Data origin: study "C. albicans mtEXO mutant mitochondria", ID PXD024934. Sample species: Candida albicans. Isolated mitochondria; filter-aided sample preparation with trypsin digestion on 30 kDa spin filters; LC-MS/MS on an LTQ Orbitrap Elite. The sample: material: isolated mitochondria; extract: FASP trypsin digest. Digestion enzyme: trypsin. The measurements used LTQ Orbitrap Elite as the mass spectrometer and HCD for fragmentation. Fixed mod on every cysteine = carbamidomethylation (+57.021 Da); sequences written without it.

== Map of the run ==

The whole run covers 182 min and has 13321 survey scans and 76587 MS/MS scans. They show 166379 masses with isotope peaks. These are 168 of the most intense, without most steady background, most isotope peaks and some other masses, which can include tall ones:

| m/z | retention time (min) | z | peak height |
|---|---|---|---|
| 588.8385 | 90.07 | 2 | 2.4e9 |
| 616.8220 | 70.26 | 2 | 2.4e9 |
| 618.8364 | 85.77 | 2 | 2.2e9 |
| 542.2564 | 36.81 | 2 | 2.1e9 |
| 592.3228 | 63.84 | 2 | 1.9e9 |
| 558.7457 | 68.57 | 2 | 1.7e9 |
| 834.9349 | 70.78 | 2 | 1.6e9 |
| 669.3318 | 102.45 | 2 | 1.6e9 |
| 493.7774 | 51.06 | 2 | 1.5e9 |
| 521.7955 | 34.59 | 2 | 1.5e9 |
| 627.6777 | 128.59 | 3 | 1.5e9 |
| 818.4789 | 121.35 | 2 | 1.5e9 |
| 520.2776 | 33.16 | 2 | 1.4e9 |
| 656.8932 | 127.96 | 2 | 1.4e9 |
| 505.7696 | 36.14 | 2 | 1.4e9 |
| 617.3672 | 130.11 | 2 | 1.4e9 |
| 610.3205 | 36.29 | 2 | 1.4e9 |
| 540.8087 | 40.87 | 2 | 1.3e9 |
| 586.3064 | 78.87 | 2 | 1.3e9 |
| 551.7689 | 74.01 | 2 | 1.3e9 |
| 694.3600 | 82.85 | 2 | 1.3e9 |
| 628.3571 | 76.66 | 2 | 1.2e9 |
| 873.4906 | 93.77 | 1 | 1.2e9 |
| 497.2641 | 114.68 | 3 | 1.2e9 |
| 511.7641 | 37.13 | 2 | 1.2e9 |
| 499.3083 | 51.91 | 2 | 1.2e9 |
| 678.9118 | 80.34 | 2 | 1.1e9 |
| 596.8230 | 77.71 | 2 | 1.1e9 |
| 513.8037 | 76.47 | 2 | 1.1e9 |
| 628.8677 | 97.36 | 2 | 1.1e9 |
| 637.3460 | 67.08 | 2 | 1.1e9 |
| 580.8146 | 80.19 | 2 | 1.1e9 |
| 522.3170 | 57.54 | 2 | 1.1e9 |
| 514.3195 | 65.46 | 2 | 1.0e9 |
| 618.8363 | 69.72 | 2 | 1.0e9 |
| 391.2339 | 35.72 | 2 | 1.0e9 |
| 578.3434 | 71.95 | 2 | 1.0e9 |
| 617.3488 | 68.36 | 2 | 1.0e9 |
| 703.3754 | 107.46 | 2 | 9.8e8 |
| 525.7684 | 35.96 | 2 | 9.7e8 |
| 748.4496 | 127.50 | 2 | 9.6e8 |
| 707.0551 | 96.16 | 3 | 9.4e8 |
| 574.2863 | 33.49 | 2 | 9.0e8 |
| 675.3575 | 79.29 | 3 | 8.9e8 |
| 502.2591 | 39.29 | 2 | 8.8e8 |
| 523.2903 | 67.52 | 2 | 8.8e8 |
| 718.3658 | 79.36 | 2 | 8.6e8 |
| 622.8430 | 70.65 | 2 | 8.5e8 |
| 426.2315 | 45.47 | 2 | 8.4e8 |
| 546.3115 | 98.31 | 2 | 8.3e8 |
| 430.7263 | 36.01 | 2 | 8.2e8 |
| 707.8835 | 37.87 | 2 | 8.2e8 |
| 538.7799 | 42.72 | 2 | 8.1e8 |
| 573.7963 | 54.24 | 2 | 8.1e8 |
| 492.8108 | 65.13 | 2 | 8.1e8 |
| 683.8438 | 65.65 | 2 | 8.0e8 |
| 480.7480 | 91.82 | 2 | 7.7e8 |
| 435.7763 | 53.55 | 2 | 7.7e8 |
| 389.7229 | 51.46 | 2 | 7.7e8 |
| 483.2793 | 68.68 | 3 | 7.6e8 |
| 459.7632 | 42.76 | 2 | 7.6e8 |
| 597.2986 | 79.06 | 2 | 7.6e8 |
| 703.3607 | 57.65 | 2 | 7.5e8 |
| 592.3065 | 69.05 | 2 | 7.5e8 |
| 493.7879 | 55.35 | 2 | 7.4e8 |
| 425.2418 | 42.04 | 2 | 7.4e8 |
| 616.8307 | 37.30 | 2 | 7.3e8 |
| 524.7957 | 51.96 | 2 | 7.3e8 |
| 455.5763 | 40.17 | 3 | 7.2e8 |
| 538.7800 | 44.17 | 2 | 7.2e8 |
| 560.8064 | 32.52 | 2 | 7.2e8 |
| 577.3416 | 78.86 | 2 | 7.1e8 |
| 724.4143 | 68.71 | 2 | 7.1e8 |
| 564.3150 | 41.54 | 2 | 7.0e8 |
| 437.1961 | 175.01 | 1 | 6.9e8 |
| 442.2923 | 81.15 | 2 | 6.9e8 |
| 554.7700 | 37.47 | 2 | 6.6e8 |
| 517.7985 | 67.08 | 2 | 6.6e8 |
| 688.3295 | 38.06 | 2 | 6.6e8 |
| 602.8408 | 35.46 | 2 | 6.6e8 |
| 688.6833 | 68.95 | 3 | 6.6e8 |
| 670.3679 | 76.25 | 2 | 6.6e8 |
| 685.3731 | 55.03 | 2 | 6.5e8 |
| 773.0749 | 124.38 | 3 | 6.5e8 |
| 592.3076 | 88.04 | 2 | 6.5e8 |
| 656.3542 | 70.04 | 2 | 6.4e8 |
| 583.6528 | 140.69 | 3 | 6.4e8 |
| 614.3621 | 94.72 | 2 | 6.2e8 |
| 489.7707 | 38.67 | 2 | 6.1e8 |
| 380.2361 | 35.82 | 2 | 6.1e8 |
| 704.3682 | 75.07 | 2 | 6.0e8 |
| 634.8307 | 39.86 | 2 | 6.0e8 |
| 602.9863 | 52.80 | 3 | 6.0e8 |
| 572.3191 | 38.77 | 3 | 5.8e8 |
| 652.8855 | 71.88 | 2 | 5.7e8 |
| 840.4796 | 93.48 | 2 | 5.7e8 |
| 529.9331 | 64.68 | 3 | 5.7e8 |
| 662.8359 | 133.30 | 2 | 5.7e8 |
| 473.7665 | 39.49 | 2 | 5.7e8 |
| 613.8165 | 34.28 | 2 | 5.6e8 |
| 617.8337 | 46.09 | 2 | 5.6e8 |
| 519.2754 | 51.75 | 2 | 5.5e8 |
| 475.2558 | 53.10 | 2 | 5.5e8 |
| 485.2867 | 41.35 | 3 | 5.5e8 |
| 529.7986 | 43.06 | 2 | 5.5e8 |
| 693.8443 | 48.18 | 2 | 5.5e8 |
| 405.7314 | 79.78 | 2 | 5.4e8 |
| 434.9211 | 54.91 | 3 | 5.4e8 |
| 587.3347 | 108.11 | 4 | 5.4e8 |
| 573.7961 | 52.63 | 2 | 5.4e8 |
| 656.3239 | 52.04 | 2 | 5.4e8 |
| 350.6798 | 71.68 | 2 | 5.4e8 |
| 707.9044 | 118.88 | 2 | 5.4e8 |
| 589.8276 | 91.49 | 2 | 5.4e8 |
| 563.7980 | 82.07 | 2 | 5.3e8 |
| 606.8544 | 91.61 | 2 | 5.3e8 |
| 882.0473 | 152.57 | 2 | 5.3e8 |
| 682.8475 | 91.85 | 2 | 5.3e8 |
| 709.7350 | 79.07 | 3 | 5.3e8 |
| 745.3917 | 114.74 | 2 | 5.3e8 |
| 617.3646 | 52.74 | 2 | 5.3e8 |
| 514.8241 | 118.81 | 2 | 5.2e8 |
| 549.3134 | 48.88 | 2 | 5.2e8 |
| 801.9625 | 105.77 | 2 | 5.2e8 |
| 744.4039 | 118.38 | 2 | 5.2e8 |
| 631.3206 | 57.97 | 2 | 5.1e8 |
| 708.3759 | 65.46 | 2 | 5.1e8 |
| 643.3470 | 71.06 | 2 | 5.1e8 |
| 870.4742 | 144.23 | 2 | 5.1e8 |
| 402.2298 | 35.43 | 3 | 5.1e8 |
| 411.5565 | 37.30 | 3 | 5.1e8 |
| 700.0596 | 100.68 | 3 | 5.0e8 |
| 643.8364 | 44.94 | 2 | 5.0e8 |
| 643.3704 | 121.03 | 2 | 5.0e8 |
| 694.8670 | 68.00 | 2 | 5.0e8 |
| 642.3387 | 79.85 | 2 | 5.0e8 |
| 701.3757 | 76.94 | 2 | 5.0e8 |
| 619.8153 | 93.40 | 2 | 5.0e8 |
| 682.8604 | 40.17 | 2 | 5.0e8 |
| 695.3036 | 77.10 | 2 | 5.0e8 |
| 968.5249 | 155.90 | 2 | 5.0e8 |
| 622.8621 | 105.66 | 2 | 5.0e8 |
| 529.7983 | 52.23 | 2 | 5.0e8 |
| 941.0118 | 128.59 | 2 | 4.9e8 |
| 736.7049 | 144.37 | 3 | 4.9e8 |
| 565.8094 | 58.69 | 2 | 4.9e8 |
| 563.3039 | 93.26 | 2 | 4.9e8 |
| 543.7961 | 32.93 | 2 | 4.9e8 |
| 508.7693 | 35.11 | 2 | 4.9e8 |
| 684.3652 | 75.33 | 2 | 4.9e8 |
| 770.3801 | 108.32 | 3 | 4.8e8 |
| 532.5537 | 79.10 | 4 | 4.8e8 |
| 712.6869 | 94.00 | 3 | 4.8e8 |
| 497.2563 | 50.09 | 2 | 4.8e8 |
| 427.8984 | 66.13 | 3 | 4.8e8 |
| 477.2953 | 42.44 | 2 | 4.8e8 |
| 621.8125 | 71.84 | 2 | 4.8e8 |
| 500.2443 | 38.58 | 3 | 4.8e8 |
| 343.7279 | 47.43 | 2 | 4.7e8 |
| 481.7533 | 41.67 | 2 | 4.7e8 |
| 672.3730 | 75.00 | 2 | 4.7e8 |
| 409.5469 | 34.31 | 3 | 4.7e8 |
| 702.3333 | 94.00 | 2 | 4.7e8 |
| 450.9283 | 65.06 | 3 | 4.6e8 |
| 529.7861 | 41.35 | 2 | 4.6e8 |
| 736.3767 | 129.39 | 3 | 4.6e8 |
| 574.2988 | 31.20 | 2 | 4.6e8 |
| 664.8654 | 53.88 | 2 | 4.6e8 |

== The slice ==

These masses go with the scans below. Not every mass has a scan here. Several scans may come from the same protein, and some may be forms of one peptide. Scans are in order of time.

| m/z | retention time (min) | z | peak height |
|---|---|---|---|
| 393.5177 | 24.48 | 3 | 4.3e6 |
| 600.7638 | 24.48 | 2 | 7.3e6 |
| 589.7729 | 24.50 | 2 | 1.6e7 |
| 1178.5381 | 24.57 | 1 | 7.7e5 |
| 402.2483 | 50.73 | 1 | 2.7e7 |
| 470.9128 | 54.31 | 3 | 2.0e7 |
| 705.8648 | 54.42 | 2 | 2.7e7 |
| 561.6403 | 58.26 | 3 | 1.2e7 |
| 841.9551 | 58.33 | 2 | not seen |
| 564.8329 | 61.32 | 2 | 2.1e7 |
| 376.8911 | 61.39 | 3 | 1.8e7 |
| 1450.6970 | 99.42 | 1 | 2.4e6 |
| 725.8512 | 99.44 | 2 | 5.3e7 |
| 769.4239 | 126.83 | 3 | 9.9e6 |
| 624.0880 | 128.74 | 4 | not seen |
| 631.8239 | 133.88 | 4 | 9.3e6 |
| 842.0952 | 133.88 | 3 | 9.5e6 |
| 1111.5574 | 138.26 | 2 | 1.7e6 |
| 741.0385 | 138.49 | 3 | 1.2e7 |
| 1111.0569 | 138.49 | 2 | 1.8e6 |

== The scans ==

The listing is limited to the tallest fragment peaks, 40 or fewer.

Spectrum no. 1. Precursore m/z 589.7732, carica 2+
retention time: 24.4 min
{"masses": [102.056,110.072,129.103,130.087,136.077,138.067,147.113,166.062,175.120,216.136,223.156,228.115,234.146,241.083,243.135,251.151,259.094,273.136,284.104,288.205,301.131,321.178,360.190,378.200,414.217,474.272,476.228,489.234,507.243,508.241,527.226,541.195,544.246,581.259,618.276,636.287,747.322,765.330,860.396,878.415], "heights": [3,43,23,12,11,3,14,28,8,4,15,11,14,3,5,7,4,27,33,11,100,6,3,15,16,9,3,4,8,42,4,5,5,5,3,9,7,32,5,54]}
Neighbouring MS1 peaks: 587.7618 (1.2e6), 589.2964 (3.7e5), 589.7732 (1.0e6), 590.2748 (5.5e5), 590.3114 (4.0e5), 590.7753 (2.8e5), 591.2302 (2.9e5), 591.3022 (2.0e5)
Peak labels: 147.113 (y1) | 234.146 (y2) | 321.178 (y3) | 378.200 (y4) | 507.243 (y5) | 636.287 (y6) | 765.330 (y7) | 878.415 (y8) | 508.241 (y9^2+) | 301.131 (b2) | 414.217 (b3) | 129.103 (y1-18) | 130.087 (y1-17) | 216.136 (y2-18) | 360.190 (y4-18) | 489.234 (y5-18) | 618.276 (y6-18) | 747.322 (y7-18) | 860.396 (y8-18) | 273.136 (a2) | 581.259 (precursor-17^2+) | 223.156 (HI-28 internal) | 241.083 (EE-18 internal) | 243.135 (IE internal) | 251.151 (HI internal) | 259.094 (EE internal) | 102.056 (immonium E) | 110.072 (immonium H) | 136.077 (immonium Y)
Peptide call: YHIEEEGSSK
Conf.: 99%

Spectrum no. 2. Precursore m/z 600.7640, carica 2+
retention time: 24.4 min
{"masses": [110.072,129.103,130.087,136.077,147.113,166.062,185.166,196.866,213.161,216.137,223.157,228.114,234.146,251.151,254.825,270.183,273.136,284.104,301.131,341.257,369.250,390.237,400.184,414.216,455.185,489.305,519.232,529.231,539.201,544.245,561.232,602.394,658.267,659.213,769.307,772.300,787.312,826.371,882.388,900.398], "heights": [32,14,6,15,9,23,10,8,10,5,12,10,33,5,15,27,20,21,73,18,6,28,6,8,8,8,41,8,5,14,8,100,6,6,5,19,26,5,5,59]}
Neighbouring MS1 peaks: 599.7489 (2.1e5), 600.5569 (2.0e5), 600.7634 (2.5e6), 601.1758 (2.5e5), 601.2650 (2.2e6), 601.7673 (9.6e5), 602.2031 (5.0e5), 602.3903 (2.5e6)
Against scan 1, this peptide measures about 21.98 Da heavier. The peaks in common include that scan's b2, b3, y1 and y2. Shifted by that mass, divided by the ion's charge: that scan's y5 to 529.231, y6 to 658.267, y7 to 787.312, y8 to 900.398, y9^2+ to 519.232.
Peak labels: 147.113 (y1) | 234.146 (y2) | 529.231 (y5) | 658.267 (y6) | 787.312 (y7) | 900.398 (y8) | 519.232 (y9^2+) | 301.131 (b2) | 414.216 (b3) | 129.103 (y1-18) | 130.087 (y1-17) | 216.137 (y2-18) | 769.307 (y7-18) | 882.388 (y8-18) | 273.136 (a2) | 223.157 (HI-28 internal) | 251.151 (HI internal) | 110.072 (immonium H) | 136.077 (immonium Y)
Peptide call: YHIEEEGSSK with a sodium ion in place of a proton (+21.982 Da) (unlocalised)
Conf.: 90%

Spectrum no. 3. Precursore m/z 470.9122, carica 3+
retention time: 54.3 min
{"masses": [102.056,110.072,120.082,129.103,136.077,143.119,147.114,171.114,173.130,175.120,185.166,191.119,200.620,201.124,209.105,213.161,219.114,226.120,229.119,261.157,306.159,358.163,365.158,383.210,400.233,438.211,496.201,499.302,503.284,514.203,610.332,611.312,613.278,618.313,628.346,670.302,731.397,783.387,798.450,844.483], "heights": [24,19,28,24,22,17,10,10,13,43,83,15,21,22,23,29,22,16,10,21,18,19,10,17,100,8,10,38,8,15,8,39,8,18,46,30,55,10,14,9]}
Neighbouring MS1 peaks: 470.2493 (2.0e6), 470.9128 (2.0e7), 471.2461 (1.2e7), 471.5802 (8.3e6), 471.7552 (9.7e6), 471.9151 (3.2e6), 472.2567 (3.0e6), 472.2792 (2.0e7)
Peak labels: 175.120 (y1) | 400.233 (y3) | 200.620 (y3^2+) | 499.302 (y4) | 628.346 (y5) | 798.450 (y7) | 209.105 (b2) | 613.278 (b6) | 670.302 (b7) | 783.387 (b8) | 383.210 (y3-17) | 610.332 (y5-18) | 611.312 (y5-17) | 306.159 (y5-17^2+) | 365.158 (b4-18) | 496.201 (b5-18) | 143.119 (GL-28 internal) | 171.114 (GL internal) | 201.124 (EV-28 internal) | 226.120 (PQ internal) | 229.119 (EV internal) | 102.056 (immonium E) | 110.072 (immonium H)
Peptide call: AHSSMVGLEVPQR
Conf.: 99%

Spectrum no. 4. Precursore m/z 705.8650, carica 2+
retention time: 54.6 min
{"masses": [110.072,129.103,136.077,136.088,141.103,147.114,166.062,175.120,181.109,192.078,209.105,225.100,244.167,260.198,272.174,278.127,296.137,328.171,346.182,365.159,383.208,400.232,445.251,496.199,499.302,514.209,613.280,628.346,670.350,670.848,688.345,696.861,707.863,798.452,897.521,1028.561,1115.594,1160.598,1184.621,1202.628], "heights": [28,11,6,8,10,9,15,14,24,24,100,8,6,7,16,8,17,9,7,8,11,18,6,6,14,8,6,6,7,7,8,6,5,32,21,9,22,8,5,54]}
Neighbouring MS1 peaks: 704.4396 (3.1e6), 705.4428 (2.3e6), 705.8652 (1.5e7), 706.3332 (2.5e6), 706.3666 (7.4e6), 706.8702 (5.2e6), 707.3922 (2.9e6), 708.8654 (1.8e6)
Same neutral mass as scan 3, in a different charge state and at about the same time. The peaks in common include that scan's b2, b6, y1, y3, y4, y5 and y7.
Peak labels: 175.120 (y1) | 400.232 (y3) | 499.302 (y4) | 628.346 (y5) | 798.452 (y7) | 897.521 (y8) | 1028.561 (y9) | 1115.594 (y10) | 1202.628 (y11) | 670.350 (y12^2+) | 209.105 (b2) | 296.137 (b3) | 514.209 (b5) | 613.280 (b6) | 383.208 (y3-17) | 1184.621 (y11-18) | 278.127 (b3-18) | 365.159 (b4-18) | 496.199 (b5-18) | 181.109 (a2) | 696.861 (precursor-18^2+) | 225.100 (HS internal) | 110.072 (immonium H) | 670.848 (y12^2+ isotope)
Peptide call: AHSSMVGLEVPQR
Conf.: 99%

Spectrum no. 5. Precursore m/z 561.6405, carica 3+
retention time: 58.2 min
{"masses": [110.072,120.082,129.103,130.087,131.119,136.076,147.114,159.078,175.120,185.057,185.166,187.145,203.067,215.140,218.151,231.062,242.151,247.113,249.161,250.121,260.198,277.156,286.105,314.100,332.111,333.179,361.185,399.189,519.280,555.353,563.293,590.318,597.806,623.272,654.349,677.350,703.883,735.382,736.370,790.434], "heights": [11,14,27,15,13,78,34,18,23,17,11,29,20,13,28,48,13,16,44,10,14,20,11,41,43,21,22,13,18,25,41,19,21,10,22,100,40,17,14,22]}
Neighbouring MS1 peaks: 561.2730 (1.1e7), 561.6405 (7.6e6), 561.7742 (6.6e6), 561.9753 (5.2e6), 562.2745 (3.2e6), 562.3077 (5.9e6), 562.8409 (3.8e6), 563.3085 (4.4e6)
Peak labels: 175.120 (y1) | 361.185 (y3) | 597.806 (y11^2+) | 654.349 (y12^2+) | 703.883 (y13^2+) | 277.156 (b2) | 249.161 (a2) | 110.072 (immonium H) | 136.076 (immonium Y)
Peptide call: YIVLASHLGRPN(deam)GER
Conf.: 75%

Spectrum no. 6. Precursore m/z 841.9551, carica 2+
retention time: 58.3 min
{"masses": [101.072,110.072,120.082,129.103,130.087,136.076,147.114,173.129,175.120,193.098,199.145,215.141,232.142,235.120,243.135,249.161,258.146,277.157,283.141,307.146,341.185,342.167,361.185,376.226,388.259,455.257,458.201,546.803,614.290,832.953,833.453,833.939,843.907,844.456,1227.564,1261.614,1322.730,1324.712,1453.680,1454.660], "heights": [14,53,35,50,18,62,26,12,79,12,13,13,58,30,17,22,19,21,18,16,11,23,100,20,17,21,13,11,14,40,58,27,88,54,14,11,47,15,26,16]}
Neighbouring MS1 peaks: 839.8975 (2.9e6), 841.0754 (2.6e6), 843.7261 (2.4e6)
Peak labels: 175.120 (y1) | 361.185 (y3) | 277.157 (b2) | 376.226 (b3) | 1322.730 (b12) | 458.201 (y4-18) | 249.161 (a2) | 832.953 (precursor-18^2+) | 110.072 (immonium H) | 136.076 (immonium Y) | 833.453 (precursor-18^2+ isotope)
Peptide call: YIVLASHLGRPN(deam)GER
Conf.: 45%

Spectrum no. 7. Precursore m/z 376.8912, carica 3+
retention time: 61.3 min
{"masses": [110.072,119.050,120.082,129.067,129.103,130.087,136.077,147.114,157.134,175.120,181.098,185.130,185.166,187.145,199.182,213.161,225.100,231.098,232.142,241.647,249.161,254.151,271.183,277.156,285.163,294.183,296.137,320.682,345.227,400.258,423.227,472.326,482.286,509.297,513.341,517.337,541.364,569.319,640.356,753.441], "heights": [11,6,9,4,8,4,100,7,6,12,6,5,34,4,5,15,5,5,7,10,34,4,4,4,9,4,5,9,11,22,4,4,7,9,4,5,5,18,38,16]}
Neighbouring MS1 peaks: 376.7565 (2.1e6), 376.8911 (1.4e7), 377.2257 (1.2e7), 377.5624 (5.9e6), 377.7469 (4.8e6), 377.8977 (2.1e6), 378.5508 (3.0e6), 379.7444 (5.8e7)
Peak labels: 175.120 (y1) | 232.142 (y2) | 345.227 (y3) | 482.286 (y4) | 241.647 (y4^2+) | 569.319 (y5) | 285.163 (y5^2+) | 640.356 (y6) | 320.682 (y6^2+) | 753.441 (y7) | 277.156 (b2) | 249.161 (a2) | 157.134 (LA-28 internal) | 185.130 (LA internal) | 185.166 (IV-28 internal) | 213.161 (IV internal) | 225.100 (SH internal) | 296.137 (ASH internal) | 110.072 (immonium H) | 136.077 (immonium Y)
Peptide call: YIVLASHLGR
Conf.: 99%

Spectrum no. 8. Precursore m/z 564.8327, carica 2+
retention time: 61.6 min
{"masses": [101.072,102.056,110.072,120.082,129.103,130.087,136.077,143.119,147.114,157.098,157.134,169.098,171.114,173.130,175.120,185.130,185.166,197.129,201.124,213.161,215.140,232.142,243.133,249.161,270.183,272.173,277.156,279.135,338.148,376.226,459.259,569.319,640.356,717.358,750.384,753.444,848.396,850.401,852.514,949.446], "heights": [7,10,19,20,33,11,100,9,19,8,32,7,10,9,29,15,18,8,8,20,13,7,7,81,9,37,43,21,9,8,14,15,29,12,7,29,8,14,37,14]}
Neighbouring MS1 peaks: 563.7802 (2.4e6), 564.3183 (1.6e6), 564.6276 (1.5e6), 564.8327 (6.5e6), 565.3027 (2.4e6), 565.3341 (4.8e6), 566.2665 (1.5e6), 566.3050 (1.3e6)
Same neutral mass as scan 7, at another charge and at about the same time. The peaks in common include scan 7's b2, y1, y2, y5, y6 and y7.
Peak labels: 175.120 (y1) | 232.142 (y2) | 569.319 (y5) | 640.356 (y6) | 753.444 (y7) | 852.514 (y8) | 277.156 (b2) | 376.226 (b3) | 249.161 (a2) | 143.119 (LG-28 internal) | 157.134 (LA-28 internal) | 171.114 (LG internal) | 185.130 (LA internal) | 185.166 (IV-28 internal) | 213.161 (IV internal) | 110.072 (immonium H) | 136.077 (immonium Y)
Peptide call: YIVLASHLGR
Conf.: 99%

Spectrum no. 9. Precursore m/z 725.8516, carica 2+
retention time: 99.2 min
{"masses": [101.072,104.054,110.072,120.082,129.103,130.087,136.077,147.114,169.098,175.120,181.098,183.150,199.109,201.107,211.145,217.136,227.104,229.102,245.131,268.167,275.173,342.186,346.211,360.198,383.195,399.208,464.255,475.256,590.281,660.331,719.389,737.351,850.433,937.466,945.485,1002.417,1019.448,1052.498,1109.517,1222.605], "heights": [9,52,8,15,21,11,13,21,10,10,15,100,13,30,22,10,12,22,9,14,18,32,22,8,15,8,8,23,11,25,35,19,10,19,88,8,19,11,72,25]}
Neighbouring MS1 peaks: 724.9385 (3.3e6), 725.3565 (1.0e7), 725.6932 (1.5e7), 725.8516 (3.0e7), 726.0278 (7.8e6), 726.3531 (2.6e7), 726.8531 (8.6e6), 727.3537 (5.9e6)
Peak labels: 147.114 (y1) | 275.173 (y3) | 346.211 (y4) | 475.256 (y5) | 590.281 (y6) | 737.351 (y7) | 850.433 (y8) | 937.466 (y9) | 1052.498 (y10) | 1109.517 (y11) | 1222.605 (y12) | 660.331 (y13^2+) | 229.102 (b2) | 342.186 (b3) | 399.208 (b4) | 129.103 (y1-18) | 130.087 (y1-17) | 201.107 (a2) | 183.150 (PI-28 internal) | 211.145 (PI internal) | 268.167 (PIG internal) | 383.195 (PIGD internal) | 104.054 (immonium M) | 120.082 (immonium F)
Peptide call: MPIGDSLFDEAGAK
Conf.: 99%

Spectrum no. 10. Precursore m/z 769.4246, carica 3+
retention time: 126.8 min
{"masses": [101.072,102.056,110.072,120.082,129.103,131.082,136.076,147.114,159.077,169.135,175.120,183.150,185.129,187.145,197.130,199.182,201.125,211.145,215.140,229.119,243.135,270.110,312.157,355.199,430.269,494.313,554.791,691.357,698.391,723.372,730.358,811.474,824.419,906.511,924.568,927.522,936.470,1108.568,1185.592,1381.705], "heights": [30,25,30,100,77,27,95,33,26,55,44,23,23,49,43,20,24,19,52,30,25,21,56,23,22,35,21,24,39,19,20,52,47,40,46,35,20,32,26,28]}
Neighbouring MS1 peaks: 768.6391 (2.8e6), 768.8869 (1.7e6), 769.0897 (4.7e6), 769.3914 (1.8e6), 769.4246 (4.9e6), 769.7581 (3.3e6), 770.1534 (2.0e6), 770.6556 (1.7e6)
Peak labels: 147.114 (y1) | 723.372 (y6) | 824.419 (y7) | 1185.592 (y10) | 1381.705 (y12) | 691.357 (y12^2+) | 698.391 (b6) | 811.474 (b7) | 924.568 (b8) | 129.103 (y1-18) | 312.157 (PVD internal) | 102.056 (immonium E) | 120.082 (immonium F)
Peptide call: KNNVELILPVDFVTADKFDK at M+1
Conf.: 90%

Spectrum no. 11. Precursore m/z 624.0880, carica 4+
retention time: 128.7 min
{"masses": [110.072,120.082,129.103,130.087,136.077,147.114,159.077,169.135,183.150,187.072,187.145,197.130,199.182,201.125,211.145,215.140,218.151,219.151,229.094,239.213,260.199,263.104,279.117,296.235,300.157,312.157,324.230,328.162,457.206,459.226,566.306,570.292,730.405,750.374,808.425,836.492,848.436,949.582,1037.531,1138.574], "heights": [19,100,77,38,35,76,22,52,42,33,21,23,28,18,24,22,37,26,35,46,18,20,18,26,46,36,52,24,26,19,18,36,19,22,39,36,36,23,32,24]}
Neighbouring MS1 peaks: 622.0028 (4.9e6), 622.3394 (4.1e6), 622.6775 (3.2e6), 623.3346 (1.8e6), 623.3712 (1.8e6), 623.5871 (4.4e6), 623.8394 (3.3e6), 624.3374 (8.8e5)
Peak labels: 147.114 (y1) | 218.151 (y2) | 1037.531 (y9) | 1138.574 (y10) | 750.374 (y13^2+) | 848.436 (y15^2+) | 229.094 (b2) | 328.162 (b3) | 457.206 (b4) | 570.292 (b5) | 129.103 (y1-18) | 130.087 (y1-17) | 201.125 (y2-17) | 312.157 (PVD internal) | 324.230 (ILP internal) | 459.226 (PVDF internal) | 120.082 (immonium F)
Peptide call: NNVELILPVDFVTADKFDKDAK at M+2
Conf.: 90%

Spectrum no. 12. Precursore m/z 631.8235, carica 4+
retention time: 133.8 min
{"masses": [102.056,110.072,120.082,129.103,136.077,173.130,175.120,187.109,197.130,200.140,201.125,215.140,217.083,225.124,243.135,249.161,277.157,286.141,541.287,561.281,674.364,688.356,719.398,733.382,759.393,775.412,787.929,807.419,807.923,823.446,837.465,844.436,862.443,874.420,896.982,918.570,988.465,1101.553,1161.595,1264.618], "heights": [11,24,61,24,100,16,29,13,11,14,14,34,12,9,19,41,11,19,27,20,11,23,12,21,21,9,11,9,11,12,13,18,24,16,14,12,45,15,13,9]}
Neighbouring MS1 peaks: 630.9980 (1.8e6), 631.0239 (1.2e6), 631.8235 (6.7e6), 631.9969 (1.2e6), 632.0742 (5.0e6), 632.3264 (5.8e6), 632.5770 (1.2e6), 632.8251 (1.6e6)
Peak labels: 175.120 (y1) | 541.287 (y5) | 688.356 (y6) | 759.393 (y7) | 874.420 (y8) | 988.465 (y9) | 1101.553 (y10) | 1264.618 (y11) | 561.281 (b4) | 674.364 (b5) | 775.412 (b6) | 862.443 (b7) | 1161.595 (b10) | 844.436 (b7-18) | 173.130 (SL-28 internal) | 197.130 (LT-18 internal) | 201.125 (SL internal) | 215.140 (LT internal) | 225.124 (EL-18 internal) | 243.135 (EL internal) | 249.161 (YI-28 internal) | 277.157 (YI internal) | 286.141 (ADV internal) | 102.056 (immonium E) | 110.072 (immonium H) | 120.082 (immonium F) | 136.077 (immonium Y)
Peptide call: FRQELTSLADVYINDAFGTAHR
Conf.: 99%

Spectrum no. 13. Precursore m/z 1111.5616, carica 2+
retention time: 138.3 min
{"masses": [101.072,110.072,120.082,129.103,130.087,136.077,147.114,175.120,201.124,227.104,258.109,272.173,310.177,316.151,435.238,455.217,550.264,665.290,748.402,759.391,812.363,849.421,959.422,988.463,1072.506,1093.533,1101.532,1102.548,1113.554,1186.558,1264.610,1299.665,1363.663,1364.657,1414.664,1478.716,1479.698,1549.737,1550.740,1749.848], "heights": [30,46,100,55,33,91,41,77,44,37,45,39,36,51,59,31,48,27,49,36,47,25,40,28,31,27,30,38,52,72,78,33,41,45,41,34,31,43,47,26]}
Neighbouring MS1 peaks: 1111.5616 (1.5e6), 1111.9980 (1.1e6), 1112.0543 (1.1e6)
Peak labels: 175.120 (y1) | 759.391 (y7) | 988.463 (y9) | 1101.532 (y10) | 1264.610 (y11) | 1363.663 (y12) | 1478.716 (y13) | 1549.737 (y14) | 1749.848 (y16) | 258.109 (b2) | 455.217 (b4-17) | 101.072 (a1) | 1102.548 (precursor-17^2+) | 201.124 (SL internal) | 110.072 (immonium H) | 120.082 (immonium F) | 136.077 (immonium Y) | 1364.657 (y12 isotope) | 1550.740 (y14 isotope)
Peptide call: QELTSLADVYINDAFGTAHR at M+1
Conf.: 99%

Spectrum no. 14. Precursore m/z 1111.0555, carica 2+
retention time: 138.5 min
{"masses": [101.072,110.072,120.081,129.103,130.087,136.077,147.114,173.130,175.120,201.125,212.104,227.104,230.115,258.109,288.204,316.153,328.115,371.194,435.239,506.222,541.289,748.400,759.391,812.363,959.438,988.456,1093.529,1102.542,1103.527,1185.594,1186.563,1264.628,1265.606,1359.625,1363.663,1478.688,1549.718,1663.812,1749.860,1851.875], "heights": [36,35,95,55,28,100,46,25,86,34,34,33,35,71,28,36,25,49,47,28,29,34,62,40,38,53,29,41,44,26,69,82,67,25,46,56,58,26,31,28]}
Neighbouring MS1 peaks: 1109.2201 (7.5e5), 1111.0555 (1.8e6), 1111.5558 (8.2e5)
Relative to scan 12, this peptide measures about 303.17 Da lighter. Recurring here: scan 12's y1, y5, y7, y9 and y11. Moved by the same mass: that scan's b4 to 258.109 (b2 here), b5 to 371.194 (b3 here).
Peak labels: 175.120 (y1) | 541.289 (y5) | 759.391 (y7) | 988.456 (y9) | 1264.628 (y11) | 1363.663 (y12) | 1478.688 (y13) | 1549.718 (y14) | 1749.860 (y16) | 258.109 (b2) | 371.194 (b3) | 1103.527 (b10-17) | 1663.812 (b15-17) | 101.072 (a1) | 230.115 (a2) | 1102.542 (precursor-17^2+) | 173.130 (SL-28 internal) | 201.125 (SL internal) | 506.222 (YIND internal) | 110.072 (immonium H) | 120.081 (immonium F) | 136.077 (immonium Y)
Peptide call: QELTSLADVYINDAFGTAHR
Conf.: 99%

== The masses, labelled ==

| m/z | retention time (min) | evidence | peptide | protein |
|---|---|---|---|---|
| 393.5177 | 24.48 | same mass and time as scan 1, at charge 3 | YHIEEEGSSK | PGK1 |
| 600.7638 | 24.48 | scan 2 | YHIEEEGSSK and a sodium ion in place of a proton (+21.982 Da), position not fixed by the fragments | PGK1 |
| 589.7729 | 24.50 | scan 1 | YHIEEEGSSK | PGK1 |
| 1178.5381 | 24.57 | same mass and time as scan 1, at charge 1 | YHIEEEGSSK | PGK1 |
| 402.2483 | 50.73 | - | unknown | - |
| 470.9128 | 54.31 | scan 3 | AHSSMVGLEVPQR | PGK1 |
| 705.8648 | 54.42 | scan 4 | AHSSMVGLEVPQR | PGK1 |
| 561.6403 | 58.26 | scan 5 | YIVLASHLGRPN(deam)GER (uncertain) | PGK1, if the peptide is right |
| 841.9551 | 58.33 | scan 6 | YIVLASHLGRPN(deam)GER (only a guess) | PGK1, if the peptide is right |
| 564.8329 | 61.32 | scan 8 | YIVLASHLGR | PGK1 |
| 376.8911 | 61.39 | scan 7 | YIVLASHLGR | PGK1 |
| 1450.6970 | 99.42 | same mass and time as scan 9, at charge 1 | MPIGDSLFDEAGAK | PGK1 |
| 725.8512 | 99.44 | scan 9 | MPIGDSLFDEAGAK | PGK1 |
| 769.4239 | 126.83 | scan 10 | KNNVELILPVDFVTADKFDK at M+1 | PGK1 |
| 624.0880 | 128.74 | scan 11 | NNVELILPVDFVTADKFDKDAK at M+2 | PGK1 |
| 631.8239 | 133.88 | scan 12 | FRQELTSLADVYINDAFGTAHR | PGK1 |
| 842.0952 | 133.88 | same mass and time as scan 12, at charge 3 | FRQELTSLADVYINDAFGTAHR | PGK1 |
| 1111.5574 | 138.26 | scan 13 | QELTSLADVYINDAFGTAHR at M+1 | PGK1 |
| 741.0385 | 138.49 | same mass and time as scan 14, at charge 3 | QELTSLADVYINDAFGTAHR | PGK1 |
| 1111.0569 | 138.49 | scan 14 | QELTSLADVYINDAFGTAHR | PGK1 |

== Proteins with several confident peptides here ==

- Scans 1, 2, 3, 4, 7, 8, 9, 10, 11, 12, 13 and 14: 8 peptides of Phosphoglycerate kinase (PGK1, P46273). These scans cover residues 57-66, 123-132, 149-183, 250-263 and 274-296 of its 417 residues. Scans 5 and 6 may belong here too.